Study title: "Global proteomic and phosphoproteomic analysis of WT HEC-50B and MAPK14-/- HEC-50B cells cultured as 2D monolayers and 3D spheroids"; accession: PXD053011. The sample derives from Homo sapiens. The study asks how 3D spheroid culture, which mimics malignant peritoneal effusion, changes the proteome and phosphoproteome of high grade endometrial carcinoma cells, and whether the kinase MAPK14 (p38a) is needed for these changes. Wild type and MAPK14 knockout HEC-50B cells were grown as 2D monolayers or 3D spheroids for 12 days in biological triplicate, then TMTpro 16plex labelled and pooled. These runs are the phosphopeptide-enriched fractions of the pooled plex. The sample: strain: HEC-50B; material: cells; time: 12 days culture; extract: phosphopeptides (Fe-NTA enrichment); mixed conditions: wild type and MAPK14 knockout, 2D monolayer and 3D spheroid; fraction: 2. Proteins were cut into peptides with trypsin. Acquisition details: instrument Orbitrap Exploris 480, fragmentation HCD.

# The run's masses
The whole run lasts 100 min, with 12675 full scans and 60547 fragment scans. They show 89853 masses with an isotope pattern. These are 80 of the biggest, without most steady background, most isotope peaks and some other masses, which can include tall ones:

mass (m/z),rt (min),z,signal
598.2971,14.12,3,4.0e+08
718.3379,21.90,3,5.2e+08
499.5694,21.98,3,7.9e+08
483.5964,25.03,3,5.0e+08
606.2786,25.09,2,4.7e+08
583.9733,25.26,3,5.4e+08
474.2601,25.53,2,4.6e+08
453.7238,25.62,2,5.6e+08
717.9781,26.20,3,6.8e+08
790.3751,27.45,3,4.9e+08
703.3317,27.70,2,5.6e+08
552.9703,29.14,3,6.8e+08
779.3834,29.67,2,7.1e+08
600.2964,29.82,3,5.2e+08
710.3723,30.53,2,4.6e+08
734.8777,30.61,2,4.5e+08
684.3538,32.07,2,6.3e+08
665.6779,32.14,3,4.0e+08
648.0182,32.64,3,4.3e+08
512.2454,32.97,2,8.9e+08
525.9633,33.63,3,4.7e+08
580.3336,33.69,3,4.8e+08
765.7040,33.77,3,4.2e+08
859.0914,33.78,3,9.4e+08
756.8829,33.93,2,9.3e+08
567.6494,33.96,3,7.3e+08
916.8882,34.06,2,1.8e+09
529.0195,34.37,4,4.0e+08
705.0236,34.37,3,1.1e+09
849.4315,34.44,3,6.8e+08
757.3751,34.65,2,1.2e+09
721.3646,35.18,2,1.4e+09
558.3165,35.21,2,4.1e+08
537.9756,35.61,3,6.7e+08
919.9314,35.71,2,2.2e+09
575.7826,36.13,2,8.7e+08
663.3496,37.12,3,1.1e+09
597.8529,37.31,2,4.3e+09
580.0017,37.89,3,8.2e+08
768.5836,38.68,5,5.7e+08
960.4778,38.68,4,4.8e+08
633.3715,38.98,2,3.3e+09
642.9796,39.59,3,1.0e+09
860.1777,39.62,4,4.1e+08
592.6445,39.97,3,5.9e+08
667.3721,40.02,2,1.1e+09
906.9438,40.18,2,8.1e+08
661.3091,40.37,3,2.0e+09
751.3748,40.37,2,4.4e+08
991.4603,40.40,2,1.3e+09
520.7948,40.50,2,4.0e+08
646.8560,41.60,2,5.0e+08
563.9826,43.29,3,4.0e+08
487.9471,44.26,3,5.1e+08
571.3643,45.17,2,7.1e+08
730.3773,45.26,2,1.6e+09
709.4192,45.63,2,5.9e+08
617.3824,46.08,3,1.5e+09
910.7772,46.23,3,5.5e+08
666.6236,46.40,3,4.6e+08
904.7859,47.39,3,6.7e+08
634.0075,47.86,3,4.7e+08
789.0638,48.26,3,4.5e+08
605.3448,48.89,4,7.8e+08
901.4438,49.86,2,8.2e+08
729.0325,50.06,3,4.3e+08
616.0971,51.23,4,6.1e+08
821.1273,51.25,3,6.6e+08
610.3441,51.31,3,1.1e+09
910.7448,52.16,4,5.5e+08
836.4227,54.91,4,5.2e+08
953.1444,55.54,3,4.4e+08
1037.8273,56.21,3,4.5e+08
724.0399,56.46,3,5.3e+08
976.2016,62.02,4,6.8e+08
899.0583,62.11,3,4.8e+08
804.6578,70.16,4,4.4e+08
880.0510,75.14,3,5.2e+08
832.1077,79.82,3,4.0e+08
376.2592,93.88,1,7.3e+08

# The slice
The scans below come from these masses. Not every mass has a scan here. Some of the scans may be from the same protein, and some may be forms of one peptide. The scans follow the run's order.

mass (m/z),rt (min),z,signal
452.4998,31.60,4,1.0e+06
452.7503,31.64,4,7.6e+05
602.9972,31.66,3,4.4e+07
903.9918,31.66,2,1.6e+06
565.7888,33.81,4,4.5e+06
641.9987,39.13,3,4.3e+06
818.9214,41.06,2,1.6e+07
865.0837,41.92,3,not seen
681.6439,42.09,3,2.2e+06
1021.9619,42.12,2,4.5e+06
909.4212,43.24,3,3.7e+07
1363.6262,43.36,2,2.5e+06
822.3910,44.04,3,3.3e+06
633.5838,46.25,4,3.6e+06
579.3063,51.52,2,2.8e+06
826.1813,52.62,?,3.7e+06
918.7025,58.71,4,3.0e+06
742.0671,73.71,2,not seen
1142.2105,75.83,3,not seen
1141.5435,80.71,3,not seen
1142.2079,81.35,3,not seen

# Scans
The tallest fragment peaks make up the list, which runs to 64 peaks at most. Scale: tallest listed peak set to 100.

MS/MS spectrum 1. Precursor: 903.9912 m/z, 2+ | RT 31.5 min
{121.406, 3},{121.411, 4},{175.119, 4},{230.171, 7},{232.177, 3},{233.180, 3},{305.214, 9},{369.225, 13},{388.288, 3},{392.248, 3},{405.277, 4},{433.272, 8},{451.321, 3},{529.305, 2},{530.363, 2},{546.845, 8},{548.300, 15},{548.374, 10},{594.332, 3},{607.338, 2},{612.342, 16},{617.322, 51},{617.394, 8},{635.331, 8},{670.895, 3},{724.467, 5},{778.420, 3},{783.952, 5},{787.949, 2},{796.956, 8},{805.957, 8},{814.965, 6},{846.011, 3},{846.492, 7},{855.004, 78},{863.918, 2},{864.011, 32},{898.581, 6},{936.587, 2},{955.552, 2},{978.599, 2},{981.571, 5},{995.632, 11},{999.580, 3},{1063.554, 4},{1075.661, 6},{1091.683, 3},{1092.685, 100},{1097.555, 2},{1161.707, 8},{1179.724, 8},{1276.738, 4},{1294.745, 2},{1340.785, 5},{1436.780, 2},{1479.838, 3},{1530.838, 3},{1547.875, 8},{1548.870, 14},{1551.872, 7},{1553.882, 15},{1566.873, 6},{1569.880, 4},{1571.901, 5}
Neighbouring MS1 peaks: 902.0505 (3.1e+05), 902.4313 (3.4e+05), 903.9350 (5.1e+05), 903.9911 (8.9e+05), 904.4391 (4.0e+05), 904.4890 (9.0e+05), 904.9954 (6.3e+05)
Interpretation: (+304.21)-QDS(+79.97)PPPK(+304.21)PPR, probability 0.99
Protein: Tyrosine-protein phosphatase non-receptor type 12 (PTPN12, Q05209)
Assigned peaks:
- 1092.685: y7
- 855.004: p-H3PO4++
- 617.322: b3-H3PO4
- 548.300: b2
- 369.225: y3
- 995.632: y6
- 305.214: tag ion
- 546.845: y7++
- 1161.707: y8-H3PO4
- 433.272: b1
- 1075.661: y7-NH3
- 898.581: y5
- 724.467: int(PPPK(+304.21))
- 1340.785: b7-H3PO4
- 1276.738: y9-H3PO4
- 175.119: y1
- 405.277: a1
- 670.895: b7-H3PO4++
- 530.363: int(PK(+304.21))
- 978.599: y6-NH3

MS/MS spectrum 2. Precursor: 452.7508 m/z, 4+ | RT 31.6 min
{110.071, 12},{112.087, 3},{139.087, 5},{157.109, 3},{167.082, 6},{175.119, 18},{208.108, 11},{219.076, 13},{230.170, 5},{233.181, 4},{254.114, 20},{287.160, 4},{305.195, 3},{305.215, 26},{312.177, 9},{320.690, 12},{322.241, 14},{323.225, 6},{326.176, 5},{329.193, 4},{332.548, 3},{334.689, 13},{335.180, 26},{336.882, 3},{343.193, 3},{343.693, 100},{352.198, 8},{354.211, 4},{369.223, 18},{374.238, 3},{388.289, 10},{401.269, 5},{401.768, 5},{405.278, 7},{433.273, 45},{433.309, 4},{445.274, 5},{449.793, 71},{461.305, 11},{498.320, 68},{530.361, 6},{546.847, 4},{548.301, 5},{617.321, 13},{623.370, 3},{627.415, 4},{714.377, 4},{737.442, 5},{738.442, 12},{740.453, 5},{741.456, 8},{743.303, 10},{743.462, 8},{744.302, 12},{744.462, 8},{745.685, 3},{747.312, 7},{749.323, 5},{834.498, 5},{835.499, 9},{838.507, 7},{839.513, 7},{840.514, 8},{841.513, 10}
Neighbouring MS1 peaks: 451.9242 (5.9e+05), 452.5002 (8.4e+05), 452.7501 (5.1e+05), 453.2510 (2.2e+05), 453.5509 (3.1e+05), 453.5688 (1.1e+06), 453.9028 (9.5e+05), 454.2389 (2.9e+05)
Interpretation: (+304.21)-QDS(+79.97)PPPK(+304.21)PPR isolated at M+1, probability 0.99
Protein: Tyrosine-protein phosphatase non-receptor type 12 (PTPN12, Q05209)
Assigned peaks:
- 449.793: y5++
- 498.320: y6++
- 433.273: b1
- 305.215: tag ion
- 369.223: y3
- 175.119: y1
- 617.321: b3-H3PO4
- 352.198: y3-NH3
- 405.278: a1
- 548.301: b2
- 401.768: y4++ 13C
- 401.269: y4++
- 546.847: y7++
- 714.377: b4-H3PO4
- 627.415: int(PPK(+304.21))
- 157.109: y1-H2O
- 112.087: imm(R-NH3)
- 332.548: y6+++

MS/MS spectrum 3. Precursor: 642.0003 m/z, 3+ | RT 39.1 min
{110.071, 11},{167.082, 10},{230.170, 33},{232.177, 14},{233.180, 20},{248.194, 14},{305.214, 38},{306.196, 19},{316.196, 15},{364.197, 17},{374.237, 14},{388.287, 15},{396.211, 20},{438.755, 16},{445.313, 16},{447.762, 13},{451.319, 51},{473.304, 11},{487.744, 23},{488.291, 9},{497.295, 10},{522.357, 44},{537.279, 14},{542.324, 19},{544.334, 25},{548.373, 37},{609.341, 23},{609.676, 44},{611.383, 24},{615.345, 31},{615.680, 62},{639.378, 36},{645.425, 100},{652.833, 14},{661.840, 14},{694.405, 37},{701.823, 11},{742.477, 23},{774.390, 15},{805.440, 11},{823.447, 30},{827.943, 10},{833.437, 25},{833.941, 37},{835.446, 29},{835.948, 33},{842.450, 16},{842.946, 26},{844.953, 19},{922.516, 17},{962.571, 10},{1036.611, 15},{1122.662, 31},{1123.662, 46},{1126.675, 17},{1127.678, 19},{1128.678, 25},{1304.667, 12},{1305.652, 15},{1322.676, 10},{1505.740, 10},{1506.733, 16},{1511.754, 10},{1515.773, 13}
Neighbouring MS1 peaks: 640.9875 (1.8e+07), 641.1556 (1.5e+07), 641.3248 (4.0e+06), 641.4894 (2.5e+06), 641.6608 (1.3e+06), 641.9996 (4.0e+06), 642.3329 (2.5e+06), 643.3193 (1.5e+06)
Interpretation: (+304.21)-TRS(+79.97)C(+57.02)LVEGDAK(+304.21), probability 0.70; else (+304.21)-T(+79.97)RSC(+57.02)LVEGDAK(+304.21), probability 0.30
The peaks do not settle the modification site.
Protein: Tyrosine-protein phosphatase non-receptor type 12 (PTPN12, Q05209)
Assigned peaks under the best match:
- 451.319: y1
- 522.357: y2
- 609.676: p-H3PO4+++ 13C
- 305.214: tag ion
- 694.405: y4
- 823.447: y5
- 609.341: p-H3PO4+++
- 396.211: b4-H3PO4++
- 922.516: y6
- 316.196: b3-H3PO4++
- 652.833: b9-H3PO4++
- 1304.667: b9-H3PO4
- 701.823: b9++
- 805.440: y5-H2O

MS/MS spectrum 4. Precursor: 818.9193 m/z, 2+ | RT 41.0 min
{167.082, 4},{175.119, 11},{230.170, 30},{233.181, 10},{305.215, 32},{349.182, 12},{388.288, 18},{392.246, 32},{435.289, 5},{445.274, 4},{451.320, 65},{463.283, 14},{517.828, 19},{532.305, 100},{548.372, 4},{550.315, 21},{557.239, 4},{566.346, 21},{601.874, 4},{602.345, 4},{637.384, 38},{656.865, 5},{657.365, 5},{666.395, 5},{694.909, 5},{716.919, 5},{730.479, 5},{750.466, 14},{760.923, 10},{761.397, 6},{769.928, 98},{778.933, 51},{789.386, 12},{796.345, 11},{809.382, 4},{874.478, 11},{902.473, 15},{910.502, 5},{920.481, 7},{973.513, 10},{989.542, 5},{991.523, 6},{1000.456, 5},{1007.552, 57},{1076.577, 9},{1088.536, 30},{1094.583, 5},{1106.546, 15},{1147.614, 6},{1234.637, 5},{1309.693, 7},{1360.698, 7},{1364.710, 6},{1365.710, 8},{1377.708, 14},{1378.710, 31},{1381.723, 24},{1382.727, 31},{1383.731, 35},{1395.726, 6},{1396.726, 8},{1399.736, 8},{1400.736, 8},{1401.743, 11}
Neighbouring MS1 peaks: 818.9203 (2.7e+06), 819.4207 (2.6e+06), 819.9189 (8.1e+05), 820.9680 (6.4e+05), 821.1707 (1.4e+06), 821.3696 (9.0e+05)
Interpretation: (+304.21)-SAS(+79.97)PC(+57.02)IADK(+304.21), probability 0.99
Protein: Tyrosine-protein phosphatase non-receptor type 12 (PTPN12, Q05209)
Assigned peaks:
- 532.305: b3-H3PO4
- 769.928: p-H3PO4++
- 451.320: y1
- 1007.552: y6
- 637.384: y3
- 305.215: tag ion
- 392.246: b1
- 1088.536: b8-H3PO4
- 566.346: y2
- 902.473: b6-H3PO4
- 463.283: b2
- 750.466: y4
- 789.386: b5-H3PO4
- 973.513: b7-H3PO4
- 1076.577: y7-H3PO4
- 1147.614: y8-H3PO4
- 989.542: y6-H2O
- 435.289: a2
- 1000.456: b6
- 910.502: y5
- 557.239: int(PC(+57.02)IAD)
- 445.274: b2-H2O

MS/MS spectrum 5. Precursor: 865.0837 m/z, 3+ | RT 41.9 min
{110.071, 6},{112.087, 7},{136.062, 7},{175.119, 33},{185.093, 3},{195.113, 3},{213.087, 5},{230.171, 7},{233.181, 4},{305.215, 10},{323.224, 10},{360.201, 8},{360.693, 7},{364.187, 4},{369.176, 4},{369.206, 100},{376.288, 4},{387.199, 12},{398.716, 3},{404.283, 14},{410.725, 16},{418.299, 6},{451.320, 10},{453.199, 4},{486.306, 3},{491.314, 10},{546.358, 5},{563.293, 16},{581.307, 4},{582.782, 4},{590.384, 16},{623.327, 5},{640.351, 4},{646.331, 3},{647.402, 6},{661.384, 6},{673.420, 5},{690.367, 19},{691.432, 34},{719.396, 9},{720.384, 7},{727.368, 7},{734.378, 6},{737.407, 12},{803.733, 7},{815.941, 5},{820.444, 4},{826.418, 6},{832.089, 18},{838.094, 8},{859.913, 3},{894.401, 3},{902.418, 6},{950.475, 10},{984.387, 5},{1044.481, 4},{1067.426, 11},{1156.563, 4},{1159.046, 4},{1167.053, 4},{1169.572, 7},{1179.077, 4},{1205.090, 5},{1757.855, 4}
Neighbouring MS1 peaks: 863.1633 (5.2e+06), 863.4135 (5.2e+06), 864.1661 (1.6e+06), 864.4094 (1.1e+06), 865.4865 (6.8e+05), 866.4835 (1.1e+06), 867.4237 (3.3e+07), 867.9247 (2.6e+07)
Interpretation: (+304.21)-VSVTPPEESQNSDT(+79.97)PPRPDR isolated at M+1, probability 0.90
Protein: Tyrosine-protein phosphatase non-receptor type 12 (PTPN12, Q05209)
Assigned peaks:
- 369.206: y6++
- 691.432: b4
- 175.119: y1
- 832.089: p-H3PO4+++
- 590.384: b3
- 563.293: int(PPRPD)
- 410.725: y7-H3PO4++
- 404.283: b1
- 737.407: y6
- 387.199: y3
- 305.215: tag ion
- 491.314: b2
- 719.396: y6-H2O
- 360.201: y6-H2O++
- 112.087: imm(R-NH3)
- 360.693: y6-NH3++
- 720.384: y6-NH3
- 902.418: y16-H3PO4++
- 213.087: int(PD)
- 673.420: b4-H2O
- 623.327: y5-NH3
- 376.288: a1
- 640.351: y5
- 1757.855: b14-H3PO4
- 453.199: int(PPEE)
- 820.444: y7-H3PO4
- 195.113: int(PP)
- 185.093: int(PD-CO)

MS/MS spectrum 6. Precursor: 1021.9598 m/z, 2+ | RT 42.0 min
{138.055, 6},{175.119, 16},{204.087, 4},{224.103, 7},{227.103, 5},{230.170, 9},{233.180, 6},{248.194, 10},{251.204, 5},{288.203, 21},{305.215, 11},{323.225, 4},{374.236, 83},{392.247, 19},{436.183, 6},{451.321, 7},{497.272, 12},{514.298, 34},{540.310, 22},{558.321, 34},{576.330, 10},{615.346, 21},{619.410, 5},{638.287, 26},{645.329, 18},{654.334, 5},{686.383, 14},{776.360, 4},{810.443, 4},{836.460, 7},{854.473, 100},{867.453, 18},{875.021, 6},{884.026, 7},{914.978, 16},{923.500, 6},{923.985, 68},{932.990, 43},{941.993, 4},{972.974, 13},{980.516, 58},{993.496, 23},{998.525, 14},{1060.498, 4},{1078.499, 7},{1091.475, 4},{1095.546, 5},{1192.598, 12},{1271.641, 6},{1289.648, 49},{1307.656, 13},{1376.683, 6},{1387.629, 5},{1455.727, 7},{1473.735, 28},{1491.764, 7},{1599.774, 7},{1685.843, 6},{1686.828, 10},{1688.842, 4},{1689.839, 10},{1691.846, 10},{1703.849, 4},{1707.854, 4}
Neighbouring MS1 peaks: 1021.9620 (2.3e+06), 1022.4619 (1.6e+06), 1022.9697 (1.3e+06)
Interpretation: (+304.21)-S(+79.97)PSPPDGS(+79.97)PAATPEIR, probability 0.98
Protein: Myc box-dependent-interacting protein 1 (BIN1, O00499)
Assigned peaks:
- 854.473: y8
- 980.516: y10-H3PO4
- 1289.648: y13-H3PO4
- 558.321: b3-H3PO4
- 514.298: y4
- 1473.735: y15-H3PO4
- 638.287: b3-H2O
- 615.346: y5
- 288.203: y2
- 645.329: y13-H3PO4++
- 867.453: b6-H3PO4
- 175.119: y1
- 686.383: y6
- 972.974: p-H3PO4++
- 1192.598: y12-H3PO4
- 497.272: y4-NH3
- 305.215: tag ion
- 836.460: y8-H2O
- 1078.499: y10
- 1376.683: y14-H3PO4
- 923.500: y9-H3PO4
- 1095.546: y11-H3PO4
- 1387.629: y13
- 227.103: int(PE)
- 1091.475: b8-H3PO4

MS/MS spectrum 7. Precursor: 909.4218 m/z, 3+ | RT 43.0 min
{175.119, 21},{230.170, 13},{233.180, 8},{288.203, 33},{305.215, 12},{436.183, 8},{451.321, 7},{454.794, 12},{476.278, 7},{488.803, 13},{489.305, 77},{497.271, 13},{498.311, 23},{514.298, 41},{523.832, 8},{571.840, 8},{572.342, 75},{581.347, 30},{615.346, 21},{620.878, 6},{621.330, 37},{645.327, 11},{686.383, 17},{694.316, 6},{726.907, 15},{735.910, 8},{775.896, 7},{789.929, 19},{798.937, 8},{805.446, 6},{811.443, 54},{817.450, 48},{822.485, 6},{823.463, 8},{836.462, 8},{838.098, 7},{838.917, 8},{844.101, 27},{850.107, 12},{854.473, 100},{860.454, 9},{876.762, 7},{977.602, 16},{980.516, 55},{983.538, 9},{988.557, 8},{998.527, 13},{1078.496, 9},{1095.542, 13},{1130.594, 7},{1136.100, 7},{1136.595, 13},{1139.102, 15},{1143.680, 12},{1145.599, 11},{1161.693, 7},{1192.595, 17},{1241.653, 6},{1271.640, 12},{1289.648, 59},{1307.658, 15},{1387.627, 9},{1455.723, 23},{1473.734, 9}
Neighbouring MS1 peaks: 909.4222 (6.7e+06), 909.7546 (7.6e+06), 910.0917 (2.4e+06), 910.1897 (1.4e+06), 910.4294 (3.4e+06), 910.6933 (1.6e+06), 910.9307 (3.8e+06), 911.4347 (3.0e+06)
Compared with scan 6, the neutral mass is about 683.34 Da heavier. The peaks in common include that scan's y1, y2, y4, y5, y6, y8, y10 and y13.
Interpretation: (+304.21)-GNK(+304.21)S(+79.97)PS(+79.97)PPDGS(+79.97)PAATPEIR, probability 0.99
Protein: Myc box-dependent-interacting protein 1 (BIN1, O00499)
Assigned peaks:
- 854.473: y8
- 489.305: b4-H3PO4++
- 1289.648: y13-H3PO4
- 980.516: y10-H3PO4
- 514.298: y4
- 621.330: b6-H3PO4++
- 288.203: y2
- 175.119: y1
- 615.346: y5
- 686.383: y6
- 1192.595: y12-H3PO4
- 977.602: b4-H3PO4
- 1095.542: y11-H3PO4
- 497.271: y4-NH3
- 305.215: tag ion
- 454.794: b3++
- 645.327: y13-H3PO4++
- 1078.496: y10
- 1387.627: y13
- 836.462: y8-H2O
- 476.278: b2
- 876.762: p-H3PO4+++
- 775.896: b9-H3PO4++
- 1241.653: b6-H3PO4
- 694.316: y13++

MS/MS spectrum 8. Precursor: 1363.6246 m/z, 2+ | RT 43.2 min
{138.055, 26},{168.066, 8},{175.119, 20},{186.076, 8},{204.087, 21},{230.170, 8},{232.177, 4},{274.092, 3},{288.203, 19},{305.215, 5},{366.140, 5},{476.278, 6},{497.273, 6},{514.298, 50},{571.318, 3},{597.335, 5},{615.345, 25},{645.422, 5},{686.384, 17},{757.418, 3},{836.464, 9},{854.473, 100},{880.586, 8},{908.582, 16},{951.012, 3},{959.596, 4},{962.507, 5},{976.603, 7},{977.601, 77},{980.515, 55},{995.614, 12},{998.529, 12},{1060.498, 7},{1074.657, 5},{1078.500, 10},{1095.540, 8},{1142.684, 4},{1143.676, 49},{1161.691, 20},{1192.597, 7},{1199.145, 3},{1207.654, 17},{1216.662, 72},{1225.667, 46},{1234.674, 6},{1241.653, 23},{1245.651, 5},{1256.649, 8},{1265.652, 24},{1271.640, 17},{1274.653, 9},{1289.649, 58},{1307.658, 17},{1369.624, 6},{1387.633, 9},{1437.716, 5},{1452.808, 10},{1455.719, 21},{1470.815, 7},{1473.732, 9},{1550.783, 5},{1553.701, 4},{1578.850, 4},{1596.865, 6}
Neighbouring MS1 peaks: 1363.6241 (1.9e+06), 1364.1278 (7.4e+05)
Same neutral mass as scan 7, at another charge and at about the same time. The peaks in common include that scan's y1, y2, y4, y5, y6, y8, y10 and y13.
Interpretation: (+304.21)-GNK(+304.21)S(+79.97)PS(+79.97)PPDGS(+79.97)PAATPEIR, probability 0.98
Protein: Myc box-dependent-interacting protein 1 (BIN1, O00499)
Assigned peaks:
- 854.473: y8
- 977.601: b4-H3PO4
- 1289.649: y13-H3PO4
- 980.515: y10-H3PO4
- 514.298: y4
- 615.345: y5
- 1241.653: b6-H3PO4
- 175.119: y1
- 288.203: y2
- 686.384: y6
- 908.582: b3
- 1078.500: y10
- 1387.633: y13
- 836.464: y8-H2O
- 880.586: a3
- 1095.540: y11-H3PO4
- 1192.597: y12-H3PO4
- 497.273: y4-NH3
- 476.278: b2
- 1369.624: y13-H2O
- 1550.783: b9-H3PO4
- 597.335: y5-H2O
- 1074.657: b5-H3PO4
- 305.215: tag ion
- 1553.701: y15-H3PO4
- 757.418: y7

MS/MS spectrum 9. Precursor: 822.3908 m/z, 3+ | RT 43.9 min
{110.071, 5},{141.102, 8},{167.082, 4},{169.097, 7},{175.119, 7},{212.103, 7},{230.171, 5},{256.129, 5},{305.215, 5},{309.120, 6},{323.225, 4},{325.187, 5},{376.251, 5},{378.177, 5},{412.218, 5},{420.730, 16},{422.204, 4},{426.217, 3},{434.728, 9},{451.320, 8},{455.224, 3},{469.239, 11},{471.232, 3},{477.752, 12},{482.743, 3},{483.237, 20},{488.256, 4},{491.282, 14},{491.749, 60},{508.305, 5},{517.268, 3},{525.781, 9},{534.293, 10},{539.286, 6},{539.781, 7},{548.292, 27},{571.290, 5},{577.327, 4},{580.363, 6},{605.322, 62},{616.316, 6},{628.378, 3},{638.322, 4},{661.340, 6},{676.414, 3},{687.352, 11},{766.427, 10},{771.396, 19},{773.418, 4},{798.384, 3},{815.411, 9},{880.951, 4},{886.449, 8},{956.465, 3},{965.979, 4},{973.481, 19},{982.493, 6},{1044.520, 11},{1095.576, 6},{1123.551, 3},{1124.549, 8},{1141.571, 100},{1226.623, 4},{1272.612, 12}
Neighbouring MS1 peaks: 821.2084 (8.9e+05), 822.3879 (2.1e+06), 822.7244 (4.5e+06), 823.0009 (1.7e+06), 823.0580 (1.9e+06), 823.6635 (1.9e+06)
Interpretation: (+304.21)-ADNPS(+79.97)PNLMPASAQAQNAQR, probability 0.99
Protein: Mastermind-like protein 1 (MAML1, Q92585)
Assigned peaks:
- 1141.571: y11
- 605.322: b3
- 771.396: b5-H3PO4
- 973.481: y9
- 491.282: b2
- 1272.612: y12
- 687.352: y6
- 1044.520: y10
- 815.411: y7
- 141.102: int(PA-CO)
- 886.449: y8
- 1124.549: y11-NH3
- 212.103: int(NP)
- 175.119: y1
- 169.097: int(PA)
- 616.316: y5
- 982.493: b7-H3PO4
- 1095.576: b8-H3PO4
- 305.215: tag ion
- 376.251: b1
- 571.290: y11++
- 325.187: int(PNL)
- 256.129: int(PAS)
- 577.327: a3
- 488.256: y4
- 1226.623: b9-H3PO4
- 455.224: int(PASAQ)
- 471.232: y4-NH3
- 1123.551: y11-H2O
- 798.384: y7-NH3

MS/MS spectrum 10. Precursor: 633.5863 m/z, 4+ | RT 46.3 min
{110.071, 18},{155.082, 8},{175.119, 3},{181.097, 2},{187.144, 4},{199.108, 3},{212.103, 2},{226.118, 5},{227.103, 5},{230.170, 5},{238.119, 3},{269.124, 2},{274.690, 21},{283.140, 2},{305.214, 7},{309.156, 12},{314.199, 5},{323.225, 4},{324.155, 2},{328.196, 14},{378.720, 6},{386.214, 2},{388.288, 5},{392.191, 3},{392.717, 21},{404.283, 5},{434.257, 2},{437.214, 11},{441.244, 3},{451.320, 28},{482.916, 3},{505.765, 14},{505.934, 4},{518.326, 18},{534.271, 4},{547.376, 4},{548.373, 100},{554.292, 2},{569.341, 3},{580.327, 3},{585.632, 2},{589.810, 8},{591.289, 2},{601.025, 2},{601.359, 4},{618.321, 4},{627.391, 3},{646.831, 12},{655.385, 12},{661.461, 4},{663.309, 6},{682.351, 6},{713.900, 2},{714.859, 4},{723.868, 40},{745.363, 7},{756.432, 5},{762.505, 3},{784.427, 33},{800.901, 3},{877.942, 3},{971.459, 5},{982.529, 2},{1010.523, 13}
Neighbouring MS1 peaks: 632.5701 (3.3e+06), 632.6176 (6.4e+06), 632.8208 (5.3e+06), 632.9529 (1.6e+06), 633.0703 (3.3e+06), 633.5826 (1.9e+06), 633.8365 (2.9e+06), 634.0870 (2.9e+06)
Interpretation: (+304.21)-VNHEPEPAGGAT(+79.97)PGATLPK(+304.21), probability 0.99
Protein: Myc box-dependent-interacting protein 1 (BIN1, O00499)
Assigned peaks:
- 548.373: y2
- 723.868: b12-H3PO4++
- 784.427: b4
- 451.320: y1
- 392.717: b4++
- 274.690: y2++
- 518.326: b2
- 110.071: imm(H)
- 328.196: b3++
- 505.765: b6++
- 1010.523: b6
- 655.385: b3
- 646.831: b10++
- 155.082: int(PG)
- 589.810: b8++
- 305.214: tag ion
- 682.351: b11++
- 404.283: b1
- 756.432: a4
- 227.103: int(EP)
- 226.118: int(PAG)
- 618.321: b9++
- 661.461: y3
- 627.391: a3
- 762.505: y4
- 441.244: b5++
- 199.108: int(EP-CO)
- 800.901: b14-H3PO4++
- 283.140: int(PAGG)
- 554.292: b7++
- 982.529: a6
- 324.155: int(PEP)

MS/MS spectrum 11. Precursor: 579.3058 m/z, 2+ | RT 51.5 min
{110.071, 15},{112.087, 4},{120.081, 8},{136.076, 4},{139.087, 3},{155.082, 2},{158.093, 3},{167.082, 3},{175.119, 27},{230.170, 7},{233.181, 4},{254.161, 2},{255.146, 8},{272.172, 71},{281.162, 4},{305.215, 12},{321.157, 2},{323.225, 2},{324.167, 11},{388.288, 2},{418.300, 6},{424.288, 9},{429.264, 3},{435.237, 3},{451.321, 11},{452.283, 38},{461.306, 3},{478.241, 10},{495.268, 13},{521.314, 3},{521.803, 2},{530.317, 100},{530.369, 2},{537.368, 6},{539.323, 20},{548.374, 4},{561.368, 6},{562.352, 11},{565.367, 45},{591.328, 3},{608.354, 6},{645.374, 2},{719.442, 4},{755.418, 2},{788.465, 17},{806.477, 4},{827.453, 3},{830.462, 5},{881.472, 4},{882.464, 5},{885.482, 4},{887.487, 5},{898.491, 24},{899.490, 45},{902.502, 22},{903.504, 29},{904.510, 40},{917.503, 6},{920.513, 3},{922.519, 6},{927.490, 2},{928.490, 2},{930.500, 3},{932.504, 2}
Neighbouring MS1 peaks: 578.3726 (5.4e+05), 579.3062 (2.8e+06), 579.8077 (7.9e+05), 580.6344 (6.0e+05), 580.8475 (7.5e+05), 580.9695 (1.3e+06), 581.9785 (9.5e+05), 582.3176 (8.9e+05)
Interpretation: (+304.21)-FLPGS(+79.97)PR, probability 0.75
Protein: Inositol 1,4,5-trisphosphate receptor-interacting protein-like 2 (ITPRIPL2, Q3MIP1), if the peptide is right
Assigned peaks:
- 530.317: p-H3PO4++
- 272.172: y2
- 565.367: b2
- 452.283: b1
- 175.119: y1
- 788.465: b5-H3PO4
- 495.268: y5-H3PO4
- 305.215: tag ion
- 424.288: a1
- 120.081: imm(F)
- 255.146: y2-NH3
- 537.368: a2
- 608.354: y6-H3PO4
- 112.087: imm(R-NH3)
- 719.442: b4
- 158.093: y1-NH3
- 155.082: int(PG)
- 254.161: y2-H2O

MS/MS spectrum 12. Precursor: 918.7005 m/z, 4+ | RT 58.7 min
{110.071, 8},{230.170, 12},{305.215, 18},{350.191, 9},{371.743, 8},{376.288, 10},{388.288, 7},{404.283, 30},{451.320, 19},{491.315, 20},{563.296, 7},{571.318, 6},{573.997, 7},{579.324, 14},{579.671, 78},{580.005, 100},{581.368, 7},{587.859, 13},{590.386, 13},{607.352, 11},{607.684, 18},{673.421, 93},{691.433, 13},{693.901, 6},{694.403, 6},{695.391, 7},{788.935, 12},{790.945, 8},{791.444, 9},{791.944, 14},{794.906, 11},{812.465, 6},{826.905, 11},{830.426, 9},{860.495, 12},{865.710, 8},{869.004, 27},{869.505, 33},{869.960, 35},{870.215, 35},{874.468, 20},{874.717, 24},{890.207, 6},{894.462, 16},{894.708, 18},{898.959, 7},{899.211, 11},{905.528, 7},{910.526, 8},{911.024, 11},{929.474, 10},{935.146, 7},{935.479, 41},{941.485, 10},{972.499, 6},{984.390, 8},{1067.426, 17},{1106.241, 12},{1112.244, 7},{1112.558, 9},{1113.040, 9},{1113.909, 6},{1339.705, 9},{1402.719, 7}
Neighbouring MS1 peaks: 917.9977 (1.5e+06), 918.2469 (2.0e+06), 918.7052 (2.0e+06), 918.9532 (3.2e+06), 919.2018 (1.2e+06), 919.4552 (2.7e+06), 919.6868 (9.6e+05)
Interpretation: (+304.21)-VSVTPPEES(+79.97)QNSDT(+79.97)PPRPDRLPLDEK(+304.21), probability 0.45; else (+304.21)-VSVTPPEESQNS(+79.97)DT(+79.97)PPRPDRLPLDEK(+304.21), probability 0.35; else (+304.21)-VSVT(+79.97)PPEESQNSDT(+79.97)PPRPDRLPLDEK(+304.21), probability 0.05
The peaks do not settle the modification site.
Protein: Tyrosine-protein phosphatase non-receptor type 12 (PTPN12, Q05209)
Assigned peaks under the best match:
- 580.005: y12+++ 13C
- 673.421: b4-H2O
- 579.671: y12+++
- 869.505: y12++ 13C
- 404.283: b1
- 869.004: y12++
- 491.315: b2
- 451.320: y1
- 305.215: tag ion
- 579.324: int(PDRLP)
- 691.433: b4
- 587.859: y7++
- 590.386: b3
- 860.495: y12-NH3++
- 911.024: y13-H3PO4++ 13C
- 376.288: a1
- 791.444: y4-NH3
- 910.526: y13-H3PO4++
- 563.296: int(PPRPD)
- 905.528: y5
- 695.391: y3
- 694.403: y9++ 13C
- 693.901: y9++

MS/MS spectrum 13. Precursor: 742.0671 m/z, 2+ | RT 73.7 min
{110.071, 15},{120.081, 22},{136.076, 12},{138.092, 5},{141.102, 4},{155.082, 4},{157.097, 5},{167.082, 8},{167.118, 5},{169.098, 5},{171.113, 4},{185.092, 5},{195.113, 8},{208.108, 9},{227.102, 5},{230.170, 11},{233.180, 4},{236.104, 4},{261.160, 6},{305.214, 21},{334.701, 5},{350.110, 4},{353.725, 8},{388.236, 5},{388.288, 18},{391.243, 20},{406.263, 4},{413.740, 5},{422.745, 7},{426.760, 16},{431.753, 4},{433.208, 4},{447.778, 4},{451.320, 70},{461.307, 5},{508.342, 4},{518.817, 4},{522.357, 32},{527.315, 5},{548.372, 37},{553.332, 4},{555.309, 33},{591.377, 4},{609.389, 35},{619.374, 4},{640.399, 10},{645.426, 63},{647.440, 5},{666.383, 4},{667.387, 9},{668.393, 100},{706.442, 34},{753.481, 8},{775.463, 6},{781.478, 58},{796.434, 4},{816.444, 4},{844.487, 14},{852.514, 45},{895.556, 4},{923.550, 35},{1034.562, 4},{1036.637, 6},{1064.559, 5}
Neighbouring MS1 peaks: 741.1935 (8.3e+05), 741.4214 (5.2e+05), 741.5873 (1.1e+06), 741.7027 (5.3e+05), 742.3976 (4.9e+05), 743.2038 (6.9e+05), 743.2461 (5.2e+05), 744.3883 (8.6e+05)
Interpretation: unknown

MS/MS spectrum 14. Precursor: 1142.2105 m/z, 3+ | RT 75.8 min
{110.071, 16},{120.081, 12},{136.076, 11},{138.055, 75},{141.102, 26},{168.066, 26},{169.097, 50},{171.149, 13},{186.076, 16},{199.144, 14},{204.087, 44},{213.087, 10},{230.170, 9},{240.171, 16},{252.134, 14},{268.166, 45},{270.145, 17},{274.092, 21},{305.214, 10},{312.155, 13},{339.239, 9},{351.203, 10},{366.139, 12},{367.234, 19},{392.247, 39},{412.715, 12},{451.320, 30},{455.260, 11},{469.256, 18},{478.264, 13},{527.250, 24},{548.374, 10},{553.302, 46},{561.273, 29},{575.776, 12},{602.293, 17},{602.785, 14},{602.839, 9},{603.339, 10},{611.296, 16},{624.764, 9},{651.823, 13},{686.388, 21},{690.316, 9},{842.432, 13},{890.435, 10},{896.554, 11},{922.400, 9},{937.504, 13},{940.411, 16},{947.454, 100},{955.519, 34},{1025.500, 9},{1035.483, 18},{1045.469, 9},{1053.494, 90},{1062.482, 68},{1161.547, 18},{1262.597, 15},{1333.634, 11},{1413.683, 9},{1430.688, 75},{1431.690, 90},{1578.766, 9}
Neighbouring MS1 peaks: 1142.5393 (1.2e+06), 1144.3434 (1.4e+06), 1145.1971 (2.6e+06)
Interpretation: (+304.21)-SPS(+79.97)QSS(+79.97)LPAVVVETFPATVN(+0.98)GTVEGGSGAGR isolated at M+1, probability 0.90
Protein: a variant or close relative of Myc box-dependent-interacting protein 1 (BIN1, O00499)
Assigned peaks:
- 947.454: y11
- 1053.494: b7-H3PO4
- 1431.690: y16 13C
- 1430.688: y16
- 1062.482: y12
- 268.166: int(PAV)
- 392.247: b1
- 561.273: y7
- 367.234: int(PAVV)
- 1161.547: y13
- 270.145: int(PAT)
- 940.411: b6-H3PO4
- 1262.597: y14
- 252.134: int(PAT-H2O)
- 120.081: imm(F)
- 1333.634: y15
- 890.435: y10
- 305.214: tag ion
- 690.316: y8

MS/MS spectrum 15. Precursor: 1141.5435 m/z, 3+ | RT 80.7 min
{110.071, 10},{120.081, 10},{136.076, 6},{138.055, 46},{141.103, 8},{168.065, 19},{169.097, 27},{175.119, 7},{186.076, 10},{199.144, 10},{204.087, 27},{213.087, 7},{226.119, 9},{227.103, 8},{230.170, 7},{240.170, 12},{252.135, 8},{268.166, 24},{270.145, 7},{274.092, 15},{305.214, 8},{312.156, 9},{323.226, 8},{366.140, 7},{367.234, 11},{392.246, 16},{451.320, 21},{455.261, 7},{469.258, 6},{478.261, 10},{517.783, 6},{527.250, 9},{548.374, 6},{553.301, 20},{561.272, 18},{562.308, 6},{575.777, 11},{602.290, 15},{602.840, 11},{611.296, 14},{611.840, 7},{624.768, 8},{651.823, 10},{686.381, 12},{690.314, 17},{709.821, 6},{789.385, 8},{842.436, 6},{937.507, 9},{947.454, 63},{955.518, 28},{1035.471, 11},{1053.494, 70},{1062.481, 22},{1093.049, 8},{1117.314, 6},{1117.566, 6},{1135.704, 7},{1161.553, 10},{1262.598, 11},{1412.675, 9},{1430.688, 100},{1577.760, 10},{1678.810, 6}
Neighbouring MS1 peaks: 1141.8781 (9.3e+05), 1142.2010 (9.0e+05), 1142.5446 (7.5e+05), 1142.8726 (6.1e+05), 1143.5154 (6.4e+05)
Interpretation: (+304.21)-SPSQS(+79.97)S(+79.97)LPAVVVETFPATVNGTVEGGSGAGR, probability 0.25; else (+304.21)-SPS(+79.97)QSS(+79.97)LPAVVVETFPATVNGTVEGGSGAGR, probability 0.20; else (+304.21)-SPS(+79.97)QS(+79.97)SLPAVVVETFPATVNGTVEGGSGAGR, probability 0.15
The peaks do not settle the modification site.
Protein: a variant or close relative of Myc box-dependent-interacting protein 1 (BIN1, O00499), if the peptide is right
Assigned peaks under the best match:
- 1053.494: b7-H3PO4
- 947.454: y11
- 268.166: int(PAV)
- 561.272: y7
- 690.314: y8
- 392.246: b1
- 686.381: b4-H2O
- 367.234: int(PAVV)
- 120.081: imm(F)
- 1412.675: y16-NH3
- 789.385: y9
- 305.214: tag ion
- 252.135: int(PAT-H2O)
- 175.119: y1
- 270.145: int(PAT)

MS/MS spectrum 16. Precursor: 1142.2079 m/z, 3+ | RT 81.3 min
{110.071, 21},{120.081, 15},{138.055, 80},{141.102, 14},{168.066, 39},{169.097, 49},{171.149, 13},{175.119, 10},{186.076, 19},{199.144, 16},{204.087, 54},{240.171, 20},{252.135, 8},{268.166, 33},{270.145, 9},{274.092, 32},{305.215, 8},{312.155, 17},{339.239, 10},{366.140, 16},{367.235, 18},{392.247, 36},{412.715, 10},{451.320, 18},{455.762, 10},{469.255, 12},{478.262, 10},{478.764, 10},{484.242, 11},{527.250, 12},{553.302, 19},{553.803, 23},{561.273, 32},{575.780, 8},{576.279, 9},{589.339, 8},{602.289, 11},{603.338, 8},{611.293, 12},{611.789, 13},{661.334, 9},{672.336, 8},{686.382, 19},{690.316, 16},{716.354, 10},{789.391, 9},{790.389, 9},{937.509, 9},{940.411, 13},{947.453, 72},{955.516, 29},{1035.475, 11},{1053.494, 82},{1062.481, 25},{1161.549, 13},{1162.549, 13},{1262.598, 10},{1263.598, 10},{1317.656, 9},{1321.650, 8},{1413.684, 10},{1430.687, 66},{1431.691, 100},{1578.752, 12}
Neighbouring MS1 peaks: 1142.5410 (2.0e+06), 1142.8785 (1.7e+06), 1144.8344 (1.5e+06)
Interpretation: (+304.21)-SPS(+79.97)QSS(+79.97)LPAVVVETFPATVN(+0.98)GTVEGGSGAGR isolated at M+1, probability 0.90
Protein: a variant or close relative of Myc box-dependent-interacting protein 1 (BIN1, O00499)
Assigned peaks:
- 1431.691: y16 13C
- 1053.494: b7-H3PO4
- 947.453: y11
- 1430.687: y16
- 392.247: b1
- 268.166: int(PAV)
- 561.273: y7
- 1062.481: y12
- 686.382: b4-H3PO4
- 367.235: int(PAVV)
- 690.316: y8
- 120.081: imm(F)
- 940.411: b6-H3PO4
- 1162.549: y13 13C
- 1161.549: y13
- 484.242: int(PATVN(+0.98))
- 1263.598: y14 13C
- 175.119: y1
- 1262.598: y14
- 270.145: int(PAT)
- 790.389: y9 13C
- 789.391: y9
- 252.135: int(PAT-H2O)
- 305.215: tag ion

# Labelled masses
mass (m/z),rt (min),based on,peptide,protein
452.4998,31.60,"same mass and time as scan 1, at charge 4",(+304.21)-QDS(+79.97)PPPK(+304.21)PPR,PTPN12
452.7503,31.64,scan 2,(+304.21)-QDS(+79.97)PPPK(+304.21)PPR isolated at M+1,PTPN12
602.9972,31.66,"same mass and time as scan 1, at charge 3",(+304.21)-QDS(+79.97)PPPK(+304.21)PPR,PTPN12
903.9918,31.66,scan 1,(+304.21)-QDS(+79.97)PPPK(+304.21)PPR,PTPN12
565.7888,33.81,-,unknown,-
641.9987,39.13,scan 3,(+304.21)-TRS(+79.97)C(+57.02)LVEGDAK(+304.21) (site uncertain),PTPN12
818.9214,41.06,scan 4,(+304.21)-SAS(+79.97)PC(+57.02)IADK(+304.21),PTPN12
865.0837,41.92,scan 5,(+304.21)-VSVTPPEESQNSDT(+79.97)PPRPDR isolated at M+1,PTPN12
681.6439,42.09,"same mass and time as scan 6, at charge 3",(+304.21)-S(+79.97)PSPPDGS(+79.97)PAATPEIR,BIN1
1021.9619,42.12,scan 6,(+304.21)-S(+79.97)PSPPDGS(+79.97)PAATPEIR,BIN1
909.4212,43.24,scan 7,(+304.21)-GNK(+304.21)S(+79.97)PS(+79.97)PPDGS(+79.97)PAATPEIR,BIN1
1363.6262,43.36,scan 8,(+304.21)-GNK(+304.21)S(+79.97)PS(+79.97)PPDGS(+79.97)PAATPEIR,BIN1
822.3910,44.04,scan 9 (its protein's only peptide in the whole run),(+304.21)-ADNPS(+79.97)PNLMPASAQAQNAQR,MAML1 (rests on one peptide)
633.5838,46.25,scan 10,(+304.21)-VNHEPEPAGGAT(+79.97)PGATLPK(+304.21),BIN1
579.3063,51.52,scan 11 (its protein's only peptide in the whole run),(+304.21)-FLPGS(+79.97)PR (uncertain),"ITPRIPL2, if the peptide is right (rests on one peptide)"
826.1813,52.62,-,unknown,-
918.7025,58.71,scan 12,(+304.21)-VSVTPPEES(+79.97)QNSDT(+79.97)PPRPDRLPLDEK(+304.21) (site uncertain),PTPN12
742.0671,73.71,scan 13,unknown,-
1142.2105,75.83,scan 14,(+304.21)-SPS(+79.97)QSS(+79.97)LPAVVVETFPATVN(+0.98)GTVEGGSGAGR isolated at M+1,a variant or close relative of BIN1
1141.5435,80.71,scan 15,(+304.21)-SPSQS(+79.97)S(+79.97)LPAVVVETFPATVNGTVEGGSGAGR (only a guess),"a variant or close relative of BIN1, if the peptide is right"
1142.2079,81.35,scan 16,(+304.21)-SPS(+79.97)QSS(+79.97)LPAVVVETFPATVN(+0.98)GTVEGGSGAGR isolated at M+1,a variant or close relative of BIN1

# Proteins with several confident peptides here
- Scans 1, 2, 3, 4, 5 and 12: 5 peptides of Tyrosine-protein phosphatase non-receptor type 12 (PTPN12, Q05209). These scans cover residues 330-350, 466-474 and 506-531 of its 780 residues.
- Scans 6, 7, 8, 10, 14 and 16: 4 peptides of Myc box-dependent-interacting protein 1 (BIN1, O00499) or of its close relatives. Scan 15 may belong here too.